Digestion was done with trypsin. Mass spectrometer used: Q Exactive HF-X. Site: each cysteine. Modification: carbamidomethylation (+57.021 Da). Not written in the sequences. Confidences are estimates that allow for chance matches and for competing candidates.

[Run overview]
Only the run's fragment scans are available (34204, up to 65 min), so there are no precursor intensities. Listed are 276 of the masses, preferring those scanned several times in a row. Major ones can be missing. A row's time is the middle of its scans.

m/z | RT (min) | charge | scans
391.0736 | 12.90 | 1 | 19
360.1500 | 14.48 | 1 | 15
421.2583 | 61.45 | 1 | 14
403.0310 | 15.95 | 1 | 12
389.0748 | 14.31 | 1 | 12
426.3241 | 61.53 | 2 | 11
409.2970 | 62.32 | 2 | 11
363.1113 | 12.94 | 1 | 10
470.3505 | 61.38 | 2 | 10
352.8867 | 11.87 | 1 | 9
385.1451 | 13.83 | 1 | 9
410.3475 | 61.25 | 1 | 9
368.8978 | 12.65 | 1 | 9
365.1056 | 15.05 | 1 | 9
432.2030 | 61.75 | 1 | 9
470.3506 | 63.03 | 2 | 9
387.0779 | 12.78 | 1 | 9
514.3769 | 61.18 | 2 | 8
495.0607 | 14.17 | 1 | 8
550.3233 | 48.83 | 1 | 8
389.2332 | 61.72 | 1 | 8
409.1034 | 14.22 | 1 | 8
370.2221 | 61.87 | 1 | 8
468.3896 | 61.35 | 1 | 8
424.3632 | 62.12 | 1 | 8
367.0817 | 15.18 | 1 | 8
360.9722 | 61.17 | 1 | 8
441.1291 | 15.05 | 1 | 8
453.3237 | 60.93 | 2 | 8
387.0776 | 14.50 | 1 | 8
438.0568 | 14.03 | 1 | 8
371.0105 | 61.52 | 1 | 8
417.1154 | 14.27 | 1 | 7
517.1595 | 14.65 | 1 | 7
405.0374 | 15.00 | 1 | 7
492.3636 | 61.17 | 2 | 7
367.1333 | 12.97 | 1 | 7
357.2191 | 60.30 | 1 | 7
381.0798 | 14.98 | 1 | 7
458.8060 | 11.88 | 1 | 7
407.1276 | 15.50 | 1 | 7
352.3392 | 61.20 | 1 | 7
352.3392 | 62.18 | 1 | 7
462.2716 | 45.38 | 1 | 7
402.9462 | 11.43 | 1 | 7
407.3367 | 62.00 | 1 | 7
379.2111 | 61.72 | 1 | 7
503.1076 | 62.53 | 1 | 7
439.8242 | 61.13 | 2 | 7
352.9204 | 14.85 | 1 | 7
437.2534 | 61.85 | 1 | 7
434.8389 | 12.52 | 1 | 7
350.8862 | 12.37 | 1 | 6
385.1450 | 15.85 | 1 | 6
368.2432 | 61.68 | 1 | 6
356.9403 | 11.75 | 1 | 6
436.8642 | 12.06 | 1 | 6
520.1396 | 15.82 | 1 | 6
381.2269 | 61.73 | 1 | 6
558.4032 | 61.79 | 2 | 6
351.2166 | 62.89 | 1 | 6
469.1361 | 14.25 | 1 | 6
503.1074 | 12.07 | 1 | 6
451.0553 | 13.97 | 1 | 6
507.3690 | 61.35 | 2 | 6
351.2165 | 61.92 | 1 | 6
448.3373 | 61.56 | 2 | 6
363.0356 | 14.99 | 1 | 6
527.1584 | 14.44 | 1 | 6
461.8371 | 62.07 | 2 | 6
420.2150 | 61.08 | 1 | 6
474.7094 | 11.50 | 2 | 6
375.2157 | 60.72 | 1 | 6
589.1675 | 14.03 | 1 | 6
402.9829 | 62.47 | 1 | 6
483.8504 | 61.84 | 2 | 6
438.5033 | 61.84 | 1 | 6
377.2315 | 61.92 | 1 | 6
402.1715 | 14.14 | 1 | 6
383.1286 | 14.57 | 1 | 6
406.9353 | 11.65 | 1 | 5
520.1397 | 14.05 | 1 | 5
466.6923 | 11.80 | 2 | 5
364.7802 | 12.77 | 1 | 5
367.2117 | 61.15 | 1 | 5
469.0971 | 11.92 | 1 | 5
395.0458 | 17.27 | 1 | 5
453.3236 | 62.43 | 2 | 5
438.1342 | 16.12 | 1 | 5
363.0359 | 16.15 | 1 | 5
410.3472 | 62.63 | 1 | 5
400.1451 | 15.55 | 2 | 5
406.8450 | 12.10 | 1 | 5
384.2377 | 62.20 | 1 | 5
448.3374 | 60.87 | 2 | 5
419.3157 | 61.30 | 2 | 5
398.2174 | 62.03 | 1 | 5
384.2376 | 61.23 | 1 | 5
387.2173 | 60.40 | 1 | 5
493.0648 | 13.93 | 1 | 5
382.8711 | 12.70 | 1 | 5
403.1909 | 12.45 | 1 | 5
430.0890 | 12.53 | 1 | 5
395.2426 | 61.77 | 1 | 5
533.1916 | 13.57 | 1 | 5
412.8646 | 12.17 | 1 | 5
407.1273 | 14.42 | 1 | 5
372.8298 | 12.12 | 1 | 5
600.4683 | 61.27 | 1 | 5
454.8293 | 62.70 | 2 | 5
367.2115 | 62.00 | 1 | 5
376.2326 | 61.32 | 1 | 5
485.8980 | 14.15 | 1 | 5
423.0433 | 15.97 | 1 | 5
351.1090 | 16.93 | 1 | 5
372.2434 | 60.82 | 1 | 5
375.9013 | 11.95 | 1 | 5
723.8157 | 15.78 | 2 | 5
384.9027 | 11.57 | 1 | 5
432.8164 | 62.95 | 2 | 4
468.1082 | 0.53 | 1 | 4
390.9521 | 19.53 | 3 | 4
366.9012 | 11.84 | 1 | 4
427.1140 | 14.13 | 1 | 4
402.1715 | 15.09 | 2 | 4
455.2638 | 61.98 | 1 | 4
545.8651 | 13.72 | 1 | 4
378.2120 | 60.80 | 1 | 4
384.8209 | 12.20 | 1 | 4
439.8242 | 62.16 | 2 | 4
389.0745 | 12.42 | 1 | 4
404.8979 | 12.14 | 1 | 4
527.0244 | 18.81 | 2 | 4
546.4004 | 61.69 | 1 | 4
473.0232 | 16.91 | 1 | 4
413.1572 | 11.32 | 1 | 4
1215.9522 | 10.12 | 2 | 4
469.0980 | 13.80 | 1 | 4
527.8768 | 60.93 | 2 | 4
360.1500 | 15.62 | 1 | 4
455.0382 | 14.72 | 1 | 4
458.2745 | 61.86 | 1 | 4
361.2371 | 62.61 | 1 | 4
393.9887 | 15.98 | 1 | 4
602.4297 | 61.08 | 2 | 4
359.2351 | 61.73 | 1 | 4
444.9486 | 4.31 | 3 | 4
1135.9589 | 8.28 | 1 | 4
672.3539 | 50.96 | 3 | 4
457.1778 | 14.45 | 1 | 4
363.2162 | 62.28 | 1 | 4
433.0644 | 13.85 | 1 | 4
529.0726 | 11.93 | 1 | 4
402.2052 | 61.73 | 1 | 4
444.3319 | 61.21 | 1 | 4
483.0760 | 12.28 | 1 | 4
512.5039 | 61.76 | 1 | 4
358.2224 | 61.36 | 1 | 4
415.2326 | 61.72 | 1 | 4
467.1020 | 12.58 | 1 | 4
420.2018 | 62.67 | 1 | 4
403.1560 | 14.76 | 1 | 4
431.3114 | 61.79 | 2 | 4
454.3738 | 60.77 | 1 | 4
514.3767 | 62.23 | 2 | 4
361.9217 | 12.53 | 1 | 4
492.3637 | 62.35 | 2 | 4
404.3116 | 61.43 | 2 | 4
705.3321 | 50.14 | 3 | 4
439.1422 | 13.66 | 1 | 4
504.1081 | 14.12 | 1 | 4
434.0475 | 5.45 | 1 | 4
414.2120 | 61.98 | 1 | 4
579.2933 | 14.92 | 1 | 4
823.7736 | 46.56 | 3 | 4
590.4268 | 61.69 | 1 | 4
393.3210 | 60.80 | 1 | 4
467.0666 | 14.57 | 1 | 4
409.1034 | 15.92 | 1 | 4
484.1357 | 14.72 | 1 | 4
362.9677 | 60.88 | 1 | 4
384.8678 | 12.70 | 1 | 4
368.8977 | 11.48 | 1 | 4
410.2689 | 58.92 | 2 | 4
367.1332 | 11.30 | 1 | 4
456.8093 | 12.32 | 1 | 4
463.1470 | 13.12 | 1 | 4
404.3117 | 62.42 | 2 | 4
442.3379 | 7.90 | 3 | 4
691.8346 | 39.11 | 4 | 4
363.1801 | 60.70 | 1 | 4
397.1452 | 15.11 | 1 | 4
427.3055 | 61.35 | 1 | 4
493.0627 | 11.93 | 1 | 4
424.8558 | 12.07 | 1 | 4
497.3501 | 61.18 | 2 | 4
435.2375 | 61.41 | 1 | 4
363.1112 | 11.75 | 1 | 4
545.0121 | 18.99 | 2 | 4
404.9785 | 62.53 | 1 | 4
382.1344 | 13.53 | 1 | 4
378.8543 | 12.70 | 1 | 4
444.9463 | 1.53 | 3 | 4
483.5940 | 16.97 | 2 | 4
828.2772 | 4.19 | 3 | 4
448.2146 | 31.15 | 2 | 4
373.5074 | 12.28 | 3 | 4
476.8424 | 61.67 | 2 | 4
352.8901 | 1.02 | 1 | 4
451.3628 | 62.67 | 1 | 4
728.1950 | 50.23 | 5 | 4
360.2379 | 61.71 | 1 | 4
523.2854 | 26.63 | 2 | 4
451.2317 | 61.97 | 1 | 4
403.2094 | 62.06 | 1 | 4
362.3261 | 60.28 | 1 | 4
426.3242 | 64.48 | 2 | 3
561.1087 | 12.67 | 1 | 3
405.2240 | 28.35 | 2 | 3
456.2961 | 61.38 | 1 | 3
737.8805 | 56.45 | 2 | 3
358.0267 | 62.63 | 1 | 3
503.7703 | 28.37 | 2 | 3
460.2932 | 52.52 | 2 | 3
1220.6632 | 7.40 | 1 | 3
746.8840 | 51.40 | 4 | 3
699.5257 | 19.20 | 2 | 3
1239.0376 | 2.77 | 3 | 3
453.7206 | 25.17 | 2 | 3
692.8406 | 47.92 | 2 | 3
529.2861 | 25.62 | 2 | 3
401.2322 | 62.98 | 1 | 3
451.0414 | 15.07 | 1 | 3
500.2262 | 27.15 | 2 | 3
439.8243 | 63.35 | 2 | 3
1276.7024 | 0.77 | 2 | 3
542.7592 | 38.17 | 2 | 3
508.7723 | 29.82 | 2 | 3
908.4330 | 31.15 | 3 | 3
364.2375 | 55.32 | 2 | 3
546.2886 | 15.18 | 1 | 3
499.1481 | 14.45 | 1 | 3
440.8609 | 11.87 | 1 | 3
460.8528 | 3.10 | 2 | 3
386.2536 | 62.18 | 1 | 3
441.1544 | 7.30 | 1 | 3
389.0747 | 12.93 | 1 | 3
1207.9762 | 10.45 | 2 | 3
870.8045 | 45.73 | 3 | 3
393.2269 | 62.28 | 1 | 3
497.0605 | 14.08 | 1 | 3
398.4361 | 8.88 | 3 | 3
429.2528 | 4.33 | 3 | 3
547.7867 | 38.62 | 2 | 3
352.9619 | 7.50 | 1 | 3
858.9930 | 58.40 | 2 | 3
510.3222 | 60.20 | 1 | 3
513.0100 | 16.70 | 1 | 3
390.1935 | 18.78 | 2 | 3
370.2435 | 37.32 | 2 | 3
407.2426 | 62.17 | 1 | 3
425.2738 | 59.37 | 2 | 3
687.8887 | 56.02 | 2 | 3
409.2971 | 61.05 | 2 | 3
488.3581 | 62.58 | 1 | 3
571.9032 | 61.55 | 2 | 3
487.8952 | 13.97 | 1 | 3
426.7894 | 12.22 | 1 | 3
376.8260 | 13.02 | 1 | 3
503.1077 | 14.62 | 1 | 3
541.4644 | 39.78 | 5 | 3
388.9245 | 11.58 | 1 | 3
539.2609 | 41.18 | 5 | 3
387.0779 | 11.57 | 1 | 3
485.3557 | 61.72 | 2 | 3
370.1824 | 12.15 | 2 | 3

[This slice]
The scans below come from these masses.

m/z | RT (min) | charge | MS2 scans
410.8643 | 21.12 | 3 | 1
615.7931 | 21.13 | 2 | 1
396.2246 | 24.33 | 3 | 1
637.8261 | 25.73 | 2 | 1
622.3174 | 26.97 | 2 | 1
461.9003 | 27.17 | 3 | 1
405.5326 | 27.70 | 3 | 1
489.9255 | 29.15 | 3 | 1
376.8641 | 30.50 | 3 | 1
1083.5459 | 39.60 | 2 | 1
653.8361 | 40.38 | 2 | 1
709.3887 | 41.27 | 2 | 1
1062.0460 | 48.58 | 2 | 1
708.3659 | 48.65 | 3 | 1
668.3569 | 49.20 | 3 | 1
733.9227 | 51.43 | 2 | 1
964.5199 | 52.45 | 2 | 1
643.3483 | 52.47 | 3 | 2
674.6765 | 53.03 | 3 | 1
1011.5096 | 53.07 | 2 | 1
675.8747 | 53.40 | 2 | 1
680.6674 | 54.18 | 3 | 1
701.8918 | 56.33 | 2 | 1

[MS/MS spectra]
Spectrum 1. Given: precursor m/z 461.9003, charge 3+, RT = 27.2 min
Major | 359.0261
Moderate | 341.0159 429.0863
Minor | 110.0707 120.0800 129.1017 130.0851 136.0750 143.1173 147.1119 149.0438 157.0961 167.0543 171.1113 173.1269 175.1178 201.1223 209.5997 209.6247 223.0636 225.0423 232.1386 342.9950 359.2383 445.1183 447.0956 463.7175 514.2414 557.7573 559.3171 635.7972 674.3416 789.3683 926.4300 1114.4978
Fragment ions: 175.1178 (y1 +R) | 359.2383 (y3 +LA) | 559.3171 (y5 +AE) | 674.3416 (y6 +D) | 789.3683 (y7 +D) | 926.4300 (y8 +H) | 463.7175 (y8++) | 514.2414 (y9++ +T) | 1114.4978 (y10 +S) | 557.7573 (y10++) | 635.7972 (y12++ +GV) | 171.1113 (b2 +LG) | 143.1173 (a2) | 110.0707 (immonium H)
Interpretation: LGVSTHDDAELAR (0.99)

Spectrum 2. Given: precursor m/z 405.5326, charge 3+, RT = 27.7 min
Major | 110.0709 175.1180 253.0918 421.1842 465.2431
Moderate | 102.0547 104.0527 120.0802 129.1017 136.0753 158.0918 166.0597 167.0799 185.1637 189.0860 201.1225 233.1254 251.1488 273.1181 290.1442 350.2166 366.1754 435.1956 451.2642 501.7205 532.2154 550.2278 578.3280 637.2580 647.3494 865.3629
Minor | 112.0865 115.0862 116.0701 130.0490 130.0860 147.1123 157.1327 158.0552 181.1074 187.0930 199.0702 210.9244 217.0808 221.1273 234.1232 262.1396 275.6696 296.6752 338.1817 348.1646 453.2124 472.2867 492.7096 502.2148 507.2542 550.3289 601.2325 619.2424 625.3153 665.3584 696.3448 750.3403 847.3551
Fragment ions: 175.1180 (y1 +R) | 290.1442 (y2 +D) | 421.1842 (y3 +M) | 550.2278 (y4 +E) | 637.2580 (y5 +S) | 750.3403 (y6 +I) | 865.3629 (y7 +D) | 501.7205 (y8++ +H) | 350.2166 (b3 +VIH) | 465.2431 (b4 +D) | 233.1254 (b4++) | 578.3280 (b5 +I) | 665.3584 (b6 +S) | 158.0918 (y1-NH3) | 273.1181 (y2-NH3) | 532.2154 (y4-H2O) | 619.2424 (y5-H2O) | 847.3551 (y7-H2O) | 492.7096 (y8-H2O++) | 647.3494 (b6-H2O) | 185.1637 (a2) | 550.3289 (a5) | 189.0860 (internal SE-CO) | 199.0702 (internal SE-H2O) | 201.1225 (internal IS) | 217.0808 (internal SE) | 251.1488 (internal IH) | 253.0918 (internal HD) | 366.1754 (internal IHD) | 102.0547 (immonium E) | 104.0527 (immonium M) | 110.0709 (immonium H) | 112.0865 (immonium R-NH3)
Interpretation: VIHDISEMDR (0.99)

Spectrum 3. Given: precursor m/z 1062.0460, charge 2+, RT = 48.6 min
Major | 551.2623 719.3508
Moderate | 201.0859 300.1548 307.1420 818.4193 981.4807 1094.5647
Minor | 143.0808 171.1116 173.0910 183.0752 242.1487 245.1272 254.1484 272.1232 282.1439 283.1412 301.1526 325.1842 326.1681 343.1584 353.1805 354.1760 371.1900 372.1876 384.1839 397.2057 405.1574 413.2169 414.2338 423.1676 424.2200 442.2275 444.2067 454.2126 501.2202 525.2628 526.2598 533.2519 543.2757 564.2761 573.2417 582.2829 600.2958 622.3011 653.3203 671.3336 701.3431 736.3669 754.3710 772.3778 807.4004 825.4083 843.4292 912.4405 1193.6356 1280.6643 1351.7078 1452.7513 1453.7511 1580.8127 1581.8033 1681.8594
Fragment ions: no assignments
Interpretation: not identified

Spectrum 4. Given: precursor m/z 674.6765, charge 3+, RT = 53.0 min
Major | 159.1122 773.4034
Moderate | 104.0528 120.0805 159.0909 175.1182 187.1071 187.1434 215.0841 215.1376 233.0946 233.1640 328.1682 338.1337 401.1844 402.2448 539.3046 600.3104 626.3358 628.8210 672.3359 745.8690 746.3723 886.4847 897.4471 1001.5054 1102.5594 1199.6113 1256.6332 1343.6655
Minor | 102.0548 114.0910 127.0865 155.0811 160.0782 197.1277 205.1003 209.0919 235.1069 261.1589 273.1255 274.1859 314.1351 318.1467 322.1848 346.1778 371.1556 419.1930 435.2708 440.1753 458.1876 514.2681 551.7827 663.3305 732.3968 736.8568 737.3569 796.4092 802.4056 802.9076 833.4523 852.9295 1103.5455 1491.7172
Fragment ions: 175.1182 (y1 +R) | 274.1859 (y2 +V) | 402.2448 (y3 +Q) | 539.3046 (y4 +H) | 626.3358 (y5 +S) | 773.4034 (y6 +F) | 886.4847 (y7 +I) | 1001.5054 (y8 +D) | 1102.5594 (y9 +T) | 551.7827 (y9++) | 1199.6113 (y10 +P) | 600.3104 (y10++) | 1256.6332 (y11 +G) | 628.8210 (y11++) | 1343.6655 (y12 +S) | 672.3359 (y12++) | 745.8690 (y13++ +F) | 802.4056 (y14++ +L) | 852.9295 (y15++ +T) | 187.1071 (b2 +SV) | 318.1467 (b3 +M) | 419.1930 (b4 +T) | 663.3305 (y12-H2O++) | 737.3569 (y13-NH3++) | 401.1844 (b4-H2O) | 514.2681 (b5-H2O) | 159.1122 (a2) | 127.0865 (internal GP-CO) | 155.0811 (internal GP) | 187.1434 (internal TL-CO) | 197.1277 (internal TL-H2O) | 205.1003 (internal MT-CO) | 215.0841 (internal MT-H2O) | 215.1376 (internal TL) | 233.0946 (internal MT) | 233.1640 (internal LF-CO) | 235.1069 (internal FS) | 261.1589 (internal LF) | 314.1351 (internal PTD) | 328.1682 (internal MTL-H2O) | 346.1778 (internal MTL) | 371.1556 (internal GPTD) | 104.0528 (immonium M) | 120.0805 (immonium F) | 746.3723 (y13++ isotope) | 802.9076 (y14++ isotope)
Interpretation: SVMTLFSGPTDIFSHQVR (0.99)

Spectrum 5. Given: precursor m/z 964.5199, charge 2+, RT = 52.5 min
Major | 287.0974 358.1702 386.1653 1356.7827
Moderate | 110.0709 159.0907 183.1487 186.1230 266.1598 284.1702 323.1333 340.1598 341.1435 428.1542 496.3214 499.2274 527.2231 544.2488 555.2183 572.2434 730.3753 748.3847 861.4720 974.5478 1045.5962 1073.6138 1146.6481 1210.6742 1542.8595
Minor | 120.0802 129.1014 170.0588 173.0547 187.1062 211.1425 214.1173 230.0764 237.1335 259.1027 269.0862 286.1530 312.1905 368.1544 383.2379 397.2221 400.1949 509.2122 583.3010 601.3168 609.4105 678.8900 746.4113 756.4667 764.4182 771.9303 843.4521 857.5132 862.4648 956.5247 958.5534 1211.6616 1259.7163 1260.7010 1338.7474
Fragment ions: 284.1702 (y2 +HK) | 383.2379 (y3 +V) | 496.3214 (y4 +L) | 609.4105 (y5 +I) | 756.4667 (y6 +F) | 857.5132 (y7 +T) | 1045.5962 (y9 +ST) | 1146.6481 (y10 +T) | 1259.7163 (y11 +I) | 1356.7827 (y12 +P) | 678.8900 (y12++) | 1542.8595 (y13 +W) | 771.9303 (y13++) | 173.0547 (b2 +GD) | 287.0974 (b3 +N) | 386.1653 (b4 +V) | 572.2434 (b5 +W) | 129.1014 (y1-H2O) | 266.1598 (y2-H2O) | 269.0862 (b3-H2O) | 368.1544 (b4-H2O) | 555.2183 (b5-NH3) | 259.1027 (a3) | 358.1702 (a4) | 544.2488 (a5) | 183.1487 (internal PI-CO) | 186.1230 (internal NV-CO) | 211.1425 (internal PI) | 214.1173 (internal NV) | 230.0764 (internal DN) | 237.1335 (internal VH) | 286.1530 (internal VW) | 312.1905 (internal PIT) | 397.2221 (internal WPI) | 400.1949 (internal NVW) | 601.3168 (internal PITSTT) | 110.0709 (immonium H) | 120.0802 (immonium F) | 159.0907 (immonium W)
Interpretation: GDNVWPITSTTFILVHK (0.99)

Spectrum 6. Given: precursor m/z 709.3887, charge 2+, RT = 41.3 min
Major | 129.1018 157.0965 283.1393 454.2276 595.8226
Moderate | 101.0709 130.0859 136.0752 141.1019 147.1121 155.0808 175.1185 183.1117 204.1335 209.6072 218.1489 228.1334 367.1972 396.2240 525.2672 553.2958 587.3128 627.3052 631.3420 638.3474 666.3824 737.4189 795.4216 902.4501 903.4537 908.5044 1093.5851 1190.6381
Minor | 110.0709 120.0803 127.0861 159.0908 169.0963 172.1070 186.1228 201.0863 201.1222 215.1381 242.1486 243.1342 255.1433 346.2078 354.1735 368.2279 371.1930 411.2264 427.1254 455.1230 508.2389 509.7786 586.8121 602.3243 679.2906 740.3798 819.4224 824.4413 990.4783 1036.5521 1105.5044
Fragment ions: 147.1121 (y1 +K) | 204.1335 (y2 +G) | 367.1972 (y3 +Y) | 454.2276 (y4 +S) | 553.2958 (y5 +V) | 666.3824 (y6 +L) | 795.4216 (y7 +E) | 908.5044 (y8 +L) | 1093.5851 (y10 +GQ) | 1190.6381 (y11 +P) | 595.8226 (y11++) | 631.3420 (y12++ +A) | 157.0965 (b2 +GV) | 228.1334 (b3 +A) | 130.0859 (y1-NH3) | 186.1228 (y2-H2O) | 509.7786 (y9-H2O++) | 586.8121 (y11-H2O++) | 587.3128 (y11-NH3++) | 129.1018 (a2) | 127.0861 (internal PG-CO) | 141.1019 (internal AP-CO) | 155.0808 (internal PG) | 169.0963 (internal AP) | 215.1381 (internal LE-CO) | 242.1486 (internal QL) | 243.1342 (internal LE) | 283.1393 (internal PGQ) | 354.1735 (internal APGQ) | 371.1930 (internal QLE) | 396.2240 (internal PGQL) | 525.2672 (internal PGQLE) | 638.3474 (internal PGQLEL) | 101.0709 (immonium Q) | 136.0752 (immonium Y)
Interpretation: GVAPGQLELVSYGK (0.99)

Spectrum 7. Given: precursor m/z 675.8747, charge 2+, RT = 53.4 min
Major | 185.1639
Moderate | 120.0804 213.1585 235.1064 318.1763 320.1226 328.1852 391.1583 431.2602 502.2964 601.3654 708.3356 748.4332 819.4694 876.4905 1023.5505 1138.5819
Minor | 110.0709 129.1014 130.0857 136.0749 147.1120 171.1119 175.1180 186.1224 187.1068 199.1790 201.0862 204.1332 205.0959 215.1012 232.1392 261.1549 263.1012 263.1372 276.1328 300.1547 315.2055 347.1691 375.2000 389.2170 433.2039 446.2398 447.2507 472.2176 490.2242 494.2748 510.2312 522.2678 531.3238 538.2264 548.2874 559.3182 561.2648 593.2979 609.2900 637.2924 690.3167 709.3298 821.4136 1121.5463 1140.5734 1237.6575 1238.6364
Fragment ions: 147.1120 (y1 +K) | 204.1332 (y2 +G) | 261.1549 (y3 +G) | 318.1763 (y4 +G) | 431.2602 (y5 +I) | 502.2964 (y6 +A) | 601.3654 (y7 +V) | 748.4332 (y8 +F) | 819.4694 (y9 +A) | 876.4905 (y10 +G) | 1023.5505 (y11 +F) | 1138.5819 (y12 +D) | 1237.6575 (y13 +V) | 213.1585 (b2 +IV) | 328.1852 (b3 +D) | 129.1014 (y1-H2O) | 130.0857 (y1-NH3) | 186.1224 (y2-H2O) | 187.1068 (y2-NH3) | 185.1639 (a2) | 171.1119 (internal VA) | 205.0959 (internal FG) | 215.1012 (internal VD) | 235.1064 (internal DF-CO) | 263.1012 (internal DF) | 276.1328 (internal FGA) | 320.1226 (internal DFG) | 375.2000 (internal GAFV) | 389.2170 (internal AFVA) | 391.1583 (internal DFGA) | 120.0804 (immonium F)
Interpretation: IVDFGAFVAIGGGK (0.99)

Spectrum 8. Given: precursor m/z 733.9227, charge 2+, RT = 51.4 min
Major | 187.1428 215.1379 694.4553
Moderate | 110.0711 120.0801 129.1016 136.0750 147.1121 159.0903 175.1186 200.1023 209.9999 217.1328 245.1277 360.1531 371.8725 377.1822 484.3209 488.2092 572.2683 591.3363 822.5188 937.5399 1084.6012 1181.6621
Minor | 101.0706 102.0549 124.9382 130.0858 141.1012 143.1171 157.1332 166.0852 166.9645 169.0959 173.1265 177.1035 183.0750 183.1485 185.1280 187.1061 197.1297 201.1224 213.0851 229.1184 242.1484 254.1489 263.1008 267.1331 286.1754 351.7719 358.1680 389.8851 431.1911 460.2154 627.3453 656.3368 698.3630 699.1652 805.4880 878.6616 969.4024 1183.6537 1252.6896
Fragment ions: 175.1186 (y1 +R) | 484.3209 (y4 +PVL) | 694.4553 (y6 +PL) | 822.5188 (y7 +Q) | 937.5399 (y8 +D) | 1084.6012 (y9 +F) | 1181.6621 (y10 +P) | 591.3363 (y10++) | 1252.6896 (y11 +A) | 215.1379 (b2 +TL) | 286.1754 (b3 +A) | 805.4880 (y7-NH3) | 197.1297 (b2-H2O) | 187.1428 (a2) | 141.1012 (internal AP-CO) | 157.1332 (internal LA-CO) | 169.0959 (internal AP) | 185.1280 (internal LA) | 217.1328 (internal PF-CO) | 245.1277 (internal PF) | 263.1008 (internal FD) | 360.1531 (internal PFD) | 431.1911 (internal APFD) | 488.2092 (internal PFDQ) | 101.0706 (immonium Q) | 120.0801 (immonium F)
Interpretation: TLAPFDQPLPVLR (0.99)

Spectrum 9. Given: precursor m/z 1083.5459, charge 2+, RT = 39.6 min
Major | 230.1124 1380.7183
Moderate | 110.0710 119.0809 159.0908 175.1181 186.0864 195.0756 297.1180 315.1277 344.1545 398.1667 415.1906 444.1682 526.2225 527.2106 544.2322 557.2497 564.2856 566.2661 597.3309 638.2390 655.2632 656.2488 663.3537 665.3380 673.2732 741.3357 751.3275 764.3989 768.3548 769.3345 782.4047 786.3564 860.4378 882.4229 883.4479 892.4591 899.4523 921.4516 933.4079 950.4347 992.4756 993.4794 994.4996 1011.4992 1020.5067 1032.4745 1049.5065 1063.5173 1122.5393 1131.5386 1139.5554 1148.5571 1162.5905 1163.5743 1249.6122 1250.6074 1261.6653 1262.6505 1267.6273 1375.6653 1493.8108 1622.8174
Fragment ions: 597.3309 (y6) | 782.4047 (y9 +GGA) | 883.4479 (y10 +T) | 1139.5554 (y12 +QQ) | 1267.6273 (y13 +Q) | 1380.7183 (y14 +I) | 1493.8108 (y15 +I) | 1622.8174 (y16 +E) | 230.1124 (b2 +TQ) | 344.1545 (b3 +N) | 415.1906 (b4 +A) | 544.2322 (b5 +E) | 673.2732 (b6 +E) | 786.3564 (b7 +I) | 899.4523 (b8 +I) | 764.3989 (y9-H2O) | 994.4996 (y11-NH3) | 1122.5393 (y12-NH3) | 1249.6122 (y13-H2O) | 1250.6074 (y13-NH3) | 398.1667 (b4-NH3) | 526.2225 (b5-H2O) | 527.2106 (b5-NH3) | 655.2632 (b6-H2O) | 656.2488 (b6-NH3) | 768.3548 (b7-H2O) | 769.3345 (b7-NH3) | 882.4229 (b8-NH3) | 186.0864 (internal NA) | 297.1180 (internal NAE-H2O) | 315.1277 (internal NAE) | 444.1682 (internal NAEE) | 110.0710 (immonium H)
Interpretation: TQNAEEIIQQQTGGAHAAVVT (0.99)

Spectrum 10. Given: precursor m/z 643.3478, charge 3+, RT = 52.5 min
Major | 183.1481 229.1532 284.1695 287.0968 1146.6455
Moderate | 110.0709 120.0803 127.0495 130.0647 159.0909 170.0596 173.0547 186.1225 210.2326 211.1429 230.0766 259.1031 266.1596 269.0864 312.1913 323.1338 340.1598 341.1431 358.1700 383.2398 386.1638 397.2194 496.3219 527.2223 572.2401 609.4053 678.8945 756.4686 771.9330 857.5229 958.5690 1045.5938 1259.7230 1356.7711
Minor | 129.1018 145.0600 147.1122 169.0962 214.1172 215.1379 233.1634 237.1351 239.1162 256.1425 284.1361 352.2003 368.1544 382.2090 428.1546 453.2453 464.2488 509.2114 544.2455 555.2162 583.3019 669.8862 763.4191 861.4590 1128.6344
Same neutral mass as scan 5, at another charge and at about the same time. Recurring here: that scan's y6, y7, y9, y10, y11, y12, y12++ and y13++.
Fragment ions: 147.1122 (y1 +K) | 284.1695 (y2 +H) | 383.2398 (y3 +V) | 496.3219 (y4 +L) | 609.4053 (y5 +I) | 756.4686 (y6 +F) | 857.5229 (y7 +T) | 958.5690 (y8 +T) | 1045.5938 (y9 +S) | 1146.6455 (y10 +T) | 1259.7230 (y11 +I) | 1356.7711 (y12 +P) | 678.8945 (y12++) | 771.9330 (y13++ +W) | 173.0547 (b2 +GD) | 287.0968 (b3 +N) | 386.1638 (b4 +V) | 572.2401 (b5 +W) | 129.1018 (y1-H2O) | 266.1596 (y2-H2O) | 1128.6344 (y10-H2O) | 669.8862 (y12-H2O++) | 763.4191 (y13-NH3++) | 269.0864 (b3-H2O) | 368.1544 (b4-H2O) | 555.2162 (b5-NH3) | 145.0600 (a2) | 259.1031 (a3) | 358.1700 (a4) | 544.2455 (a5) | 183.1481 (internal PI-CO) | 186.1225 (internal NV-CO) | 211.1429 (internal PI) | 214.1172 (internal NV) | 215.1379 (internal IT) | 230.0766 (internal DN) | 237.1351 (internal VH) | 256.1425 (internal WP-CO) | 284.1361 (internal WP) | 312.1913 (internal PIT) | 397.2194 (internal WPI) | 110.0709 (immonium H) | 120.0803 (immonium F) | 159.0909 (immonium W)
Interpretation: GDNVWPITSTTFILVHK (0.99)

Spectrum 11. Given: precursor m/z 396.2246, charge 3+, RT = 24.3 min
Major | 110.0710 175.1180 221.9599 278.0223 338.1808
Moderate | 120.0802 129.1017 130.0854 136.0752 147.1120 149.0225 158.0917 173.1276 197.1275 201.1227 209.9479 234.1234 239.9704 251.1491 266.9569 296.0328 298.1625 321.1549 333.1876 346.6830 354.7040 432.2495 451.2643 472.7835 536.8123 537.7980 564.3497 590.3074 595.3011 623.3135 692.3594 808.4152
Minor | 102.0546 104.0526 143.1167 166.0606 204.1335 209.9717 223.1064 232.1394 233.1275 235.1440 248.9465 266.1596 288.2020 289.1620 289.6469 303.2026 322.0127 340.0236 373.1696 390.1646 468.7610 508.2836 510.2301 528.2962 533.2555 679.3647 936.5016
Fragment ions: 175.1180 (y1 +R) | 338.1808 (y2 +Y) | 451.2643 (y3 +I) | 564.3497 (y4 +L) | 679.3647 (y5 +D) | 808.4152 (y6 +E) | 936.5016 (y7 +K) | 468.7610 (y7++) | 251.1491 (b2 +LH) | 508.2836 (b4 +KE) | 623.3135 (b5 +D) | 158.0917 (y1-NH3) | 321.1549 (y2-NH3) | 373.1696 (internal KED) | 510.2301 (internal HKED) | 102.0546 (immonium E) | 110.0710 (immonium H) | 136.0752 (immonium Y)
Interpretation: LHKEDLIYR (0.99)

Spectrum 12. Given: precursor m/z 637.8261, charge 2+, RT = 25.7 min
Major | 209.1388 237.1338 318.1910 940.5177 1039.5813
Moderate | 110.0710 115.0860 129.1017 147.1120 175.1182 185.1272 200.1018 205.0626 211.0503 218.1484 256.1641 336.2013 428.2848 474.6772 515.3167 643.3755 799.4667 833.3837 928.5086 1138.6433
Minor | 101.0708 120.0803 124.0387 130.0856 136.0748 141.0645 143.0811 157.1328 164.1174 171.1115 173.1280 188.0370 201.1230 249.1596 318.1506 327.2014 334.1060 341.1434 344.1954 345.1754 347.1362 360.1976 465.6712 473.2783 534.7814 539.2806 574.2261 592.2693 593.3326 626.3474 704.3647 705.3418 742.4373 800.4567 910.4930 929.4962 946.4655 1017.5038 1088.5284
Fragment ions: 147.1120 (y1 +K) | 218.1484 (y2 +A) | 428.2848 (y4 +PI) | 515.3167 (y5 +S) | 643.3755 (y6 +Q) | 742.4373 (y7 +V) | 799.4667 (y8 +G) | 928.5086 (y9 +E) | 143.0811 (b2 +AA) | 200.1018 (b3 +G) | 347.1362 (b4 +M(ox)) | 129.1017 (y1-H2O) | 130.0856 (y1-NH3) | 201.1230 (y2-NH3) | 626.3474 (y6-NH3) | 910.4930 (y9-H2O) | 115.0860 (a2) | 334.1060 (internal GM(ox)E) | 101.0708 (immonium Q)
Interpretation: AAGM(ox)EGVQSPIAK (0.99)

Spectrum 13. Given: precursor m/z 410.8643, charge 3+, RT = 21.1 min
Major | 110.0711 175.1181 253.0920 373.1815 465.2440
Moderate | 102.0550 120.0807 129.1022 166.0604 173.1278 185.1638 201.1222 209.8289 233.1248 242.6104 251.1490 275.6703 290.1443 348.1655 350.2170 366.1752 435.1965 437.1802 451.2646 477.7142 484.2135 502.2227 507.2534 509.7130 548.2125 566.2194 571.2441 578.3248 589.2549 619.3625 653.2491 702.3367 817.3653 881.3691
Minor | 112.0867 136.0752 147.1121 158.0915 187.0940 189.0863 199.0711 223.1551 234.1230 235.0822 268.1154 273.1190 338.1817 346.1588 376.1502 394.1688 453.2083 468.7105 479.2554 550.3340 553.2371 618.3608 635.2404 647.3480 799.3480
Against scan 2, the neutral mass is about 16.00 Da heavier. Recurring here: scan 2's b3, b4, b4++, b5, y1 and y2. Moved by the same mass, divided by the ion's charge: that scan's y3 to 437.1802, y4 to 566.2194, y5 to 653.2491, y7 to 881.3691, y8++ to 509.7130.
Fragment ions: 175.1181 (y1 +R) | 290.1443 (y2 +D) | 437.1802 (y3 +M(ox)) | 566.2194 (y4 +E) | 653.2491 (y5 +S) | 881.3691 (y7 +DI) | 509.7130 (y8++ +H) | 350.2170 (b3 +VIH) | 465.2440 (b4 +D) | 233.1248 (b4++) | 578.3248 (b5 +I) | 158.0915 (y1-NH3) | 273.1190 (y2-NH3) | 373.1815 (y3-CH4SO) | 502.2227 (y4-CH4SO) | 548.2125 (y4-H2O) | 589.2549 (y5-CH4SO) | 635.2404 (y5-H2O) | 702.3367 (y6-CH4SO) | 817.3653 (y7-CH4SO) | 477.7142 (y8-CH4SO++) | 647.3480 (b6-H2O) | 185.1638 (a2) | 550.3340 (a5) | 173.1278 (internal IS-CO) | 201.1222 (internal IS) | 223.1551 (internal IH-CO) | 251.1490 (internal IH) | 253.0920 (internal HD) | 366.1752 (internal IHD) | 453.2083 (internal HDIS) | 479.2554 (internal IHDI) | 102.0550 (immonium E) | 110.0711 (immonium H) | 112.0867 (immonium R-NH3)
Interpretation: VIHDISEM(ox)DR (0.99)

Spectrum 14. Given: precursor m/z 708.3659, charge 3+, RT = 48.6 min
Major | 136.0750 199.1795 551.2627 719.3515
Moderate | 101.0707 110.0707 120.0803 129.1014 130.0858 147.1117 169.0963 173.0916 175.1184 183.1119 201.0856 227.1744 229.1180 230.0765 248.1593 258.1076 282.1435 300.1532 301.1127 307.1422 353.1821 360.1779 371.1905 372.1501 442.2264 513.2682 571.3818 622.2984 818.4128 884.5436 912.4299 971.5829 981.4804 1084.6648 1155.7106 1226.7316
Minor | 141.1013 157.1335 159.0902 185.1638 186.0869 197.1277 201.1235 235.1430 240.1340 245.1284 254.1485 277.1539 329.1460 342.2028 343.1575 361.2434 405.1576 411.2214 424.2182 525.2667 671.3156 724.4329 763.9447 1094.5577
Fragment ions: no assignments
Interpretation: not identified

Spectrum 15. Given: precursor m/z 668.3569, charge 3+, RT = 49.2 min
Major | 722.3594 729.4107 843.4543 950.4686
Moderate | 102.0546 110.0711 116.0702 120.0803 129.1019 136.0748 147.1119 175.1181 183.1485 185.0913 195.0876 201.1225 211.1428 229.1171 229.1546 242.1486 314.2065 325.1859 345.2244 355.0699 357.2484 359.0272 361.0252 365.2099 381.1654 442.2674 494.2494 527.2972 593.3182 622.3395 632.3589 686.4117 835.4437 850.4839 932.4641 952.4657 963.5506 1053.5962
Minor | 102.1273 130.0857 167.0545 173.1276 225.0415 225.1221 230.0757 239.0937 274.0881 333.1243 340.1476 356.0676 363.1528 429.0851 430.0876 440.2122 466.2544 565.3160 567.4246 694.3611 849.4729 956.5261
Fragment ions: 147.1119 (y1 +K) | 357.2484 (y3 +PI) | 632.3589 (y6 +SST) | 729.4107 (y7 +P) | 365.2099 (y7++) | 843.4543 (y8 +N) | 1053.5962 (y10 +PL) | 527.2972 (y10++) | 195.0876 (b2 +HG) | 381.1654 (b3 +W) | 494.2494 (b4 +I) | 593.3182 (b5 +V) | 722.3594 (b6 +E) | 835.4437 (b7 +I) | 950.4686 (b8 +D) | 129.1019 (y1-H2O) | 130.0857 (y1-NH3) | 363.1528 (b3-H2O) | 932.4641 (b8-H2O) | 466.2544 (a4) | 694.3611 (a6) | 183.1485 (internal PL-CO) | 185.0913 (internal PS) | 201.1225 (internal VE-CO) | 211.1428 (internal PL) | 229.1171 (internal VE) | 325.1859 (internal PLN) | 440.2122 (internal DPLN) | 102.0546 (immonium E) | 110.0711 (immonium H)
Interpretation: HGWIVEIDPLNPSSTPIK (0.99)

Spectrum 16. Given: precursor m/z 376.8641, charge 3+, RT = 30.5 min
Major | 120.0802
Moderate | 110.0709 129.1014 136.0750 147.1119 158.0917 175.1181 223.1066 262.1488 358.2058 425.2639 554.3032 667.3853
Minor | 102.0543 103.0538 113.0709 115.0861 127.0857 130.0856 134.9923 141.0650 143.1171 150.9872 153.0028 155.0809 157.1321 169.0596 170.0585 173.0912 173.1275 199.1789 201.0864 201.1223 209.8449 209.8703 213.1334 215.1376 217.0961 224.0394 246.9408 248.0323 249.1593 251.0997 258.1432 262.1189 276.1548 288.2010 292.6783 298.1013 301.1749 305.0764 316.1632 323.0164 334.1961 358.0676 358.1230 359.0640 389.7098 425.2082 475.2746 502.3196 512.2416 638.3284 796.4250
Fragment ions: 175.1181 (y1 +R) | 288.2010 (y2 +I) | 425.2639 (y3 +H) | 213.1334 (y3++) | 554.3032 (y4 +E) | 667.3853 (y5 +L) | 334.1961 (y5++) | 796.4250 (y6 +E) | 262.1189 (b2 +FN) | 158.0917 (y1-NH3) | 389.7098 (y6-H2O++) | 102.0543 (immonium E) | 110.0709 (immonium H) | 120.0802 (immonium F)
Interpretation: FNAELEHIR (0.99)

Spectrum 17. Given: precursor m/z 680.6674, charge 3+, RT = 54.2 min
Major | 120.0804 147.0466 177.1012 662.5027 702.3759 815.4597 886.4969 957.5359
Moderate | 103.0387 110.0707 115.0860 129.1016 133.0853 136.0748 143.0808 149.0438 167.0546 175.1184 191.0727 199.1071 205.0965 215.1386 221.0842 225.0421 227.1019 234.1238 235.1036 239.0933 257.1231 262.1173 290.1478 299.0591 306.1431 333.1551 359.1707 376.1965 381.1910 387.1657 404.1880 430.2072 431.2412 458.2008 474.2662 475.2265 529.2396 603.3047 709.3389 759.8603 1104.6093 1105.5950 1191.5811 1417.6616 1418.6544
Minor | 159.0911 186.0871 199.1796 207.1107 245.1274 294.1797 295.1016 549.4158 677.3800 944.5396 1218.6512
Fragment ions: 294.1797 (y2 +FK) | 431.2412 (y3 +H) | 677.3800 (y5 +FV) | 1191.5811 (y11) | 1417.6616 (y13 +PQ(deam)) | 709.3389 (y13++) | 759.8603 (y14++ +T) | 205.0965 (b2 +GF) | 262.1173 (b3 +G) | 129.1016 (y1-H2O) | 177.1012 (a2) | 234.1238 (a3) | 110.0707 (immonium H) | 120.0804 (immonium F) | 1418.6544 (y13 isotope)
Interpretation: GFGFITPQ(deam)GGGDDLFVHFK (0.90)

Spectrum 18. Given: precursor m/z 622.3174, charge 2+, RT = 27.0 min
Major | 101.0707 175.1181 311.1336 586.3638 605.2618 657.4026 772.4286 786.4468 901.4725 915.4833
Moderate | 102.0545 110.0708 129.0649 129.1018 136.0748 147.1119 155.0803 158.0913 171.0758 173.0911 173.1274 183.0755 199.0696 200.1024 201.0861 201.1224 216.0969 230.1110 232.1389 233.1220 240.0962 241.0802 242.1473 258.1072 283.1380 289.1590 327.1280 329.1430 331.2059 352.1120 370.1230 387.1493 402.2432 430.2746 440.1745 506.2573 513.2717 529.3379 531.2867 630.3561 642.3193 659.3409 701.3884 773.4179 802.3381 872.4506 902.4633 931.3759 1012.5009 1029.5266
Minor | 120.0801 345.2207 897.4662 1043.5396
Fragment ions: 175.1181 (y1 +R) | 232.1389 (y2 +G) | 331.2059 (y3 +V) | 430.2746 (y4 +V) | 529.3379 (y5 +V) | 586.3638 (y6 +G) | 657.4026 (y7 +A) | 786.4468 (y8 +E) | 915.4833 (y9 +E) | 1043.5396 (y10 +Q) | 201.0861 (b2 +EA) | 329.1430 (b3 +Q) | 158.0913 (y1-NH3) | 897.4662 (y9-H2O) | 513.2717 (y10-H2O++) | 183.0755 (b2-H2O) | 311.1336 (b3-H2O) | 440.1745 (b4-H2O) | 102.0545 (a1) | 173.0911 (a2) | 129.0649 (internal AG) | 200.1024 (internal AQ) | 230.1110 (internal QE-CO) | 240.0962 (internal QE-H2O) | 258.1072 (internal QE) | 387.1493 (internal QEE) | 101.0707 (immonium Q)
Interpretation: EAQEEAGVVVGR (0.99)

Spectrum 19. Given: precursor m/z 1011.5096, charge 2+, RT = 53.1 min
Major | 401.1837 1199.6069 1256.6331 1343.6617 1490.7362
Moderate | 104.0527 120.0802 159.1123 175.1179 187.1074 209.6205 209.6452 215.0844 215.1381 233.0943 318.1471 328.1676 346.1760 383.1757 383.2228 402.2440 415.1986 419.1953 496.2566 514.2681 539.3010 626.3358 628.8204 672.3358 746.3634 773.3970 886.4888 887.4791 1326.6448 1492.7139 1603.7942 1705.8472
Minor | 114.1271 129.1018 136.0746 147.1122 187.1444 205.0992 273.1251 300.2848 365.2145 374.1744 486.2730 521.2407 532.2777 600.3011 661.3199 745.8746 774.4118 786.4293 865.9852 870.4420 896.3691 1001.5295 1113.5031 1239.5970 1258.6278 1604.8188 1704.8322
Same neutral mass as scan 4, in a different charge state and at about the same time. Shared peaks include that scan's y7, y10, y10++, y11, y11++, y12, y12++ and y13++.
Fragment ions: 175.1179 (y1 +R) | 402.2440 (y3 +QV) | 539.3010 (y4 +H) | 626.3358 (y5 +S) | 773.3970 (y6 +F) | 886.4888 (y7 +I) | 1199.6069 (y10 +PTD) | 600.3011 (y10++) | 1256.6331 (y11 +G) | 628.8204 (y11++) | 1343.6617 (y12 +S) | 672.3358 (y12++) | 1490.7362 (y13 +F) | 745.8746 (y13++) | 1603.7942 (y14 +L) | 187.1074 (b2 +SV) | 318.1471 (b3 +M) | 419.1953 (b4 +T) | 532.2777 (b5 +L) | 1239.5970 (y11-NH3) | 1326.6448 (y12-NH3) | 401.1837 (b4-H2O) | 514.2681 (b5-H2O) | 159.1123 (a2) | 187.1444 (internal TL-CO) | 205.0992 (internal MT-CO) | 215.0844 (internal MT-H2O) | 215.1381 (internal TL) | 233.0943 (internal MT) | 328.1676 (internal MTL-H2O) | 346.1760 (internal MTL) | 661.3199 (internal PTDIFS) | 104.0527 (immonium M) | 120.0802 (immonium F)
Interpretation: SVMTLFSGPTDIFSHQVR (0.99)

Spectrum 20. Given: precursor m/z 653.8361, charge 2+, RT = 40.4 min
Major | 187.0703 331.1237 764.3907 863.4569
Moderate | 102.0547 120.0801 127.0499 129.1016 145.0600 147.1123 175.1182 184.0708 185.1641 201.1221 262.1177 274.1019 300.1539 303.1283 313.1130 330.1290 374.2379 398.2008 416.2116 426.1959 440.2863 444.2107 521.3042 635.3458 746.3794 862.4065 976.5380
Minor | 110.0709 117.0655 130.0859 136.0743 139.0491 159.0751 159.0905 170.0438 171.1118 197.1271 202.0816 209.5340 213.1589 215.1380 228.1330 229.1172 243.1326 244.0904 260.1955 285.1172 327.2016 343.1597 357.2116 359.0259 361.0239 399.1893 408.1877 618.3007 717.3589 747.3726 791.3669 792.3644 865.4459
Fragment ions: 147.1123 (y1 +K) | 260.1955 (y2 +L) | 374.2379 (y3 +N) | 521.3042 (y4 +F) | 635.3458 (y5 +N) | 764.3907 (y6 +E) | 863.4569 (y7 +V) | 976.5380 (y8 +I) | 145.0600 (b2 +GS) | 202.0816 (b3 +G) | 331.1237 (b4 +E) | 444.2107 (b5 +I) | 129.1016 (y1-H2O) | 130.0859 (y1-NH3) | 357.2116 (y3-NH3) | 746.3794 (y6-H2O) | 747.3726 (y6-NH3) | 127.0499 (b2-H2O) | 184.0708 (b3-H2O) | 313.1130 (b4-H2O) | 426.1959 (b5-H2O) | 117.0655 (a2) | 303.1283 (a4) | 416.2116 (a5) | 159.0751 (internal GE-CO) | 185.1641 (internal IV-CO) | 187.0703 (internal GE) | 201.1221 (internal VE-CO) | 213.1589 (internal IV) | 215.1380 (internal EI-CO) | 228.1330 (internal NL) | 229.1172 (internal VE) | 243.1326 (internal EI) | 244.0904 (internal EN) | 262.1177 (internal NF) | 274.1019 (internal SGE) | 300.1539 (internal GEI) | 343.1597 (internal VEN) | 102.0547 (immonium E) | 120.0801 (immonium F)
Interpretation: GSGEIVENFNLK (0.99)

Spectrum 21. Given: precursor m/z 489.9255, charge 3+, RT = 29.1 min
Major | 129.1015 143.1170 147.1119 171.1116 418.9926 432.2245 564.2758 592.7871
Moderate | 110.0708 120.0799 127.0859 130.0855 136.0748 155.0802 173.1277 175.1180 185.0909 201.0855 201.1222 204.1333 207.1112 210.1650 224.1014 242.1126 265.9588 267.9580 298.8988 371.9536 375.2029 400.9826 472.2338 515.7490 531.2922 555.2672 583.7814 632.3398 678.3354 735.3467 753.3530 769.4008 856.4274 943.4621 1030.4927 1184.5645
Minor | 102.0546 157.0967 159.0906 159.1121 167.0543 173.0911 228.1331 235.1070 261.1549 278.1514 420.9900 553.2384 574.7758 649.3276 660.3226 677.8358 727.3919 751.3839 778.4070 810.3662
Fragment ions: 147.1119 (y1 +K) | 278.1514 (y2 +M) | 375.2029 (y3 +P) | 432.2245 (y4 +G) | 531.2922 (y5 +V) | 632.3398 (y6 +T) | 769.4008 (y7 +H) | 856.4274 (y8 +S) | 943.4621 (y9 +S) | 472.2338 (y9++) | 1030.4927 (y10 +S) | 515.7490 (y10++) | 564.2758 (y11++ +P) | 1184.5645 (y12 +G) | 592.7871 (y12++) | 649.3276 (y13++ +I) | 677.8358 (y14++ +G) | 171.1116 (b2 +IG) | 129.1015 (y1-H2O) | 130.0855 (y1-NH3) | 751.3839 (y7-H2O) | 555.2672 (y11-H2O++) | 583.7814 (y12-H2O++) | 143.1170 (a2) | 127.0859 (internal GP-CO) | 155.0802 (internal GP) | 157.0967 (internal VG) | 173.1277 (internal TV-CO) | 185.0909 (internal PS) | 201.1222 (internal TV) | 224.1014 (internal GPS-H2O) | 228.1331 (internal GIG) | 242.1126 (internal GPS) | 110.0708 (immonium H) | 678.3354 (y14++ isotope)
Interpretation: IGIGPSSSHTVGPMK (0.99)

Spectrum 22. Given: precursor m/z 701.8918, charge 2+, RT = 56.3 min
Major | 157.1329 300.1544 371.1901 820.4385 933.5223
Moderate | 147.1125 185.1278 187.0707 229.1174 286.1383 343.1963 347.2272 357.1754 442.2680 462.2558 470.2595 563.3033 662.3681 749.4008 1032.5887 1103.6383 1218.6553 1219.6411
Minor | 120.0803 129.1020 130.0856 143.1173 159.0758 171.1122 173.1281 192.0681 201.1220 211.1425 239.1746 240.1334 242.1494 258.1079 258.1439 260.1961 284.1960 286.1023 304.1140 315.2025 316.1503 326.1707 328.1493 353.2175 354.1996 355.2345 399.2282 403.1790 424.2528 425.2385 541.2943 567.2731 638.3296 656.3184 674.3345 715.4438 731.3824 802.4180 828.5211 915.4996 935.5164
Fragment ions: 147.1125 (y1 +K) | 260.1961 (y2 +L) | 347.2272 (y3 +S) | 462.2558 (y4 +D) | 563.3033 (y5 +T) | 662.3681 (y6 +V) | 749.4008 (y7 +S) | 820.4385 (y8 +A) | 933.5223 (y9 +I) | 1032.5887 (y10 +V) | 1218.6553 (y12 +DA) | 185.1278 (b2 +AL) | 300.1544 (b3 +D) | 371.1901 (b4 +A) | 470.2595 (b5 +V) | 129.1020 (y1-H2O) | 130.0856 (y1-NH3) | 157.1329 (a2) | 343.1963 (a4) | 442.2680 (a5) | 143.1173 (internal AV-CO) | 159.0758 (internal AS) | 171.1122 (internal AV) | 173.1281 (internal VT-CO) | 187.0707 (internal DA) | 201.1220 (internal VT) | 229.1174 (internal LD) | 240.1334 (internal ASV-H2O) | 258.1439 (internal ASV) | 284.1960 (internal AVI) | 286.1023 (internal TDS-H2O) | 286.1383 (internal DAV) | 304.1140 (internal TDS) | 316.1503 (internal VTD) | 355.2345 (internal AVIA) | 403.1790 (internal SVTD)
Interpretation: ALDAVIASVTDSLK (0.99)

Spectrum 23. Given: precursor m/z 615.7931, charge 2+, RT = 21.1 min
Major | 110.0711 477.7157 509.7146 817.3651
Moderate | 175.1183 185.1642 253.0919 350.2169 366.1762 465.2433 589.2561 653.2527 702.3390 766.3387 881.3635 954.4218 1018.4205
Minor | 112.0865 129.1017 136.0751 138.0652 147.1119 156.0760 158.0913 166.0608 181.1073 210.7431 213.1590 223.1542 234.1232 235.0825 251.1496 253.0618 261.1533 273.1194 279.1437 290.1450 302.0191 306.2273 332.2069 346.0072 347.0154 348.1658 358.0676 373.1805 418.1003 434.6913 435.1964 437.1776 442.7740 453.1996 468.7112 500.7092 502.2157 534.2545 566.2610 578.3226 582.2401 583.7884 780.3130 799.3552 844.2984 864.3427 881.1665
The same neutral mass as scan 13, in a different charge state and at about the same time. Shared peaks include scan 13's b4, b5, y1, y2, y3, y5, y7 and y8++.
Fragment ions: 175.1183 (y1 +R) | 290.1450 (y2 +D) | 437.1776 (y3 +M(ox)) | 653.2527 (y5 +SE) | 766.3387 (y6 +I) | 881.3635 (y7 +D) | 1018.4205 (y8 +H) | 509.7146 (y8++) | 566.2610 (y9++ +I) | 213.1590 (b2 +VI) | 350.2169 (b3 +H) | 465.2433 (b4 +D) | 578.3226 (b5 +I) | 158.0913 (y1-NH3) | 273.1194 (y2-NH3) | 373.1805 (y3-CH4SO) | 589.2561 (y5-CH4SO) | 702.3390 (y6-CH4SO) | 817.3651 (y7-CH4SO) | 864.3427 (y7-NH3) | 954.4218 (y8-CH4SO) | 477.7157 (y8-CH4SO++) | 500.7092 (y8-H2O++) | 534.2545 (y9-CH4SO++) | 332.2069 (b3-H2O) | 185.1642 (a2) | 583.7884 (p-CH4SO++) | 223.1542 (internal IH-CO) | 251.1496 (internal IH) | 253.0919 (internal HD) | 366.1762 (internal IHD) | 110.0711 (immonium H) | 112.0865 (immonium R-NH3)
Interpretation: VIHDISEM(ox)DR (0.99)

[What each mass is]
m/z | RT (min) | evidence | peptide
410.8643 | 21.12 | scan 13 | VIHDISEM(ox)DR
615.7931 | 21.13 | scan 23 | VIHDISEM(ox)DR
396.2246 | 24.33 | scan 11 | LHKEDLIYR
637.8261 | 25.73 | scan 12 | AAGM(ox)EGVQSPIAK
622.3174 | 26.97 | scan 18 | EAQEEAGVVVGR
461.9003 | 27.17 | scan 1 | LGVSTHDDAELAR
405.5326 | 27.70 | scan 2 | VIHDISEMDR
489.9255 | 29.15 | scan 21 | IGIGPSSSHTVGPMK
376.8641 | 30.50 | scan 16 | FNAELEHIR
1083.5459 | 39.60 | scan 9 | TQNAEEIIQQQTGGAHAAVVT
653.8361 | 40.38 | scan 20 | GSGEIVENFNLK
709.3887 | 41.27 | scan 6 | GVAPGQLELVSYGK
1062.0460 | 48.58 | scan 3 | not assigned
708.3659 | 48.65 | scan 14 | not assigned
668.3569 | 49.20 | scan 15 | HGWIVEIDPLNPSSTPIK
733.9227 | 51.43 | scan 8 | TLAPFDQPLPVLR
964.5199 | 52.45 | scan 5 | GDNVWPITSTTFILVHK
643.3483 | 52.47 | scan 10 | GDNVWPITSTTFILVHK
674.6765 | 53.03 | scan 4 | SVMTLFSGPTDIFSHQVR
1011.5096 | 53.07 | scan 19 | SVMTLFSGPTDIFSHQVR
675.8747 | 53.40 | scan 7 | IVDFGAFVAIGGGK
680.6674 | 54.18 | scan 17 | GFGFITPQ(deam)GGGDDLFVHFK
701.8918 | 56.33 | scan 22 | ALDAVIASVTDSLK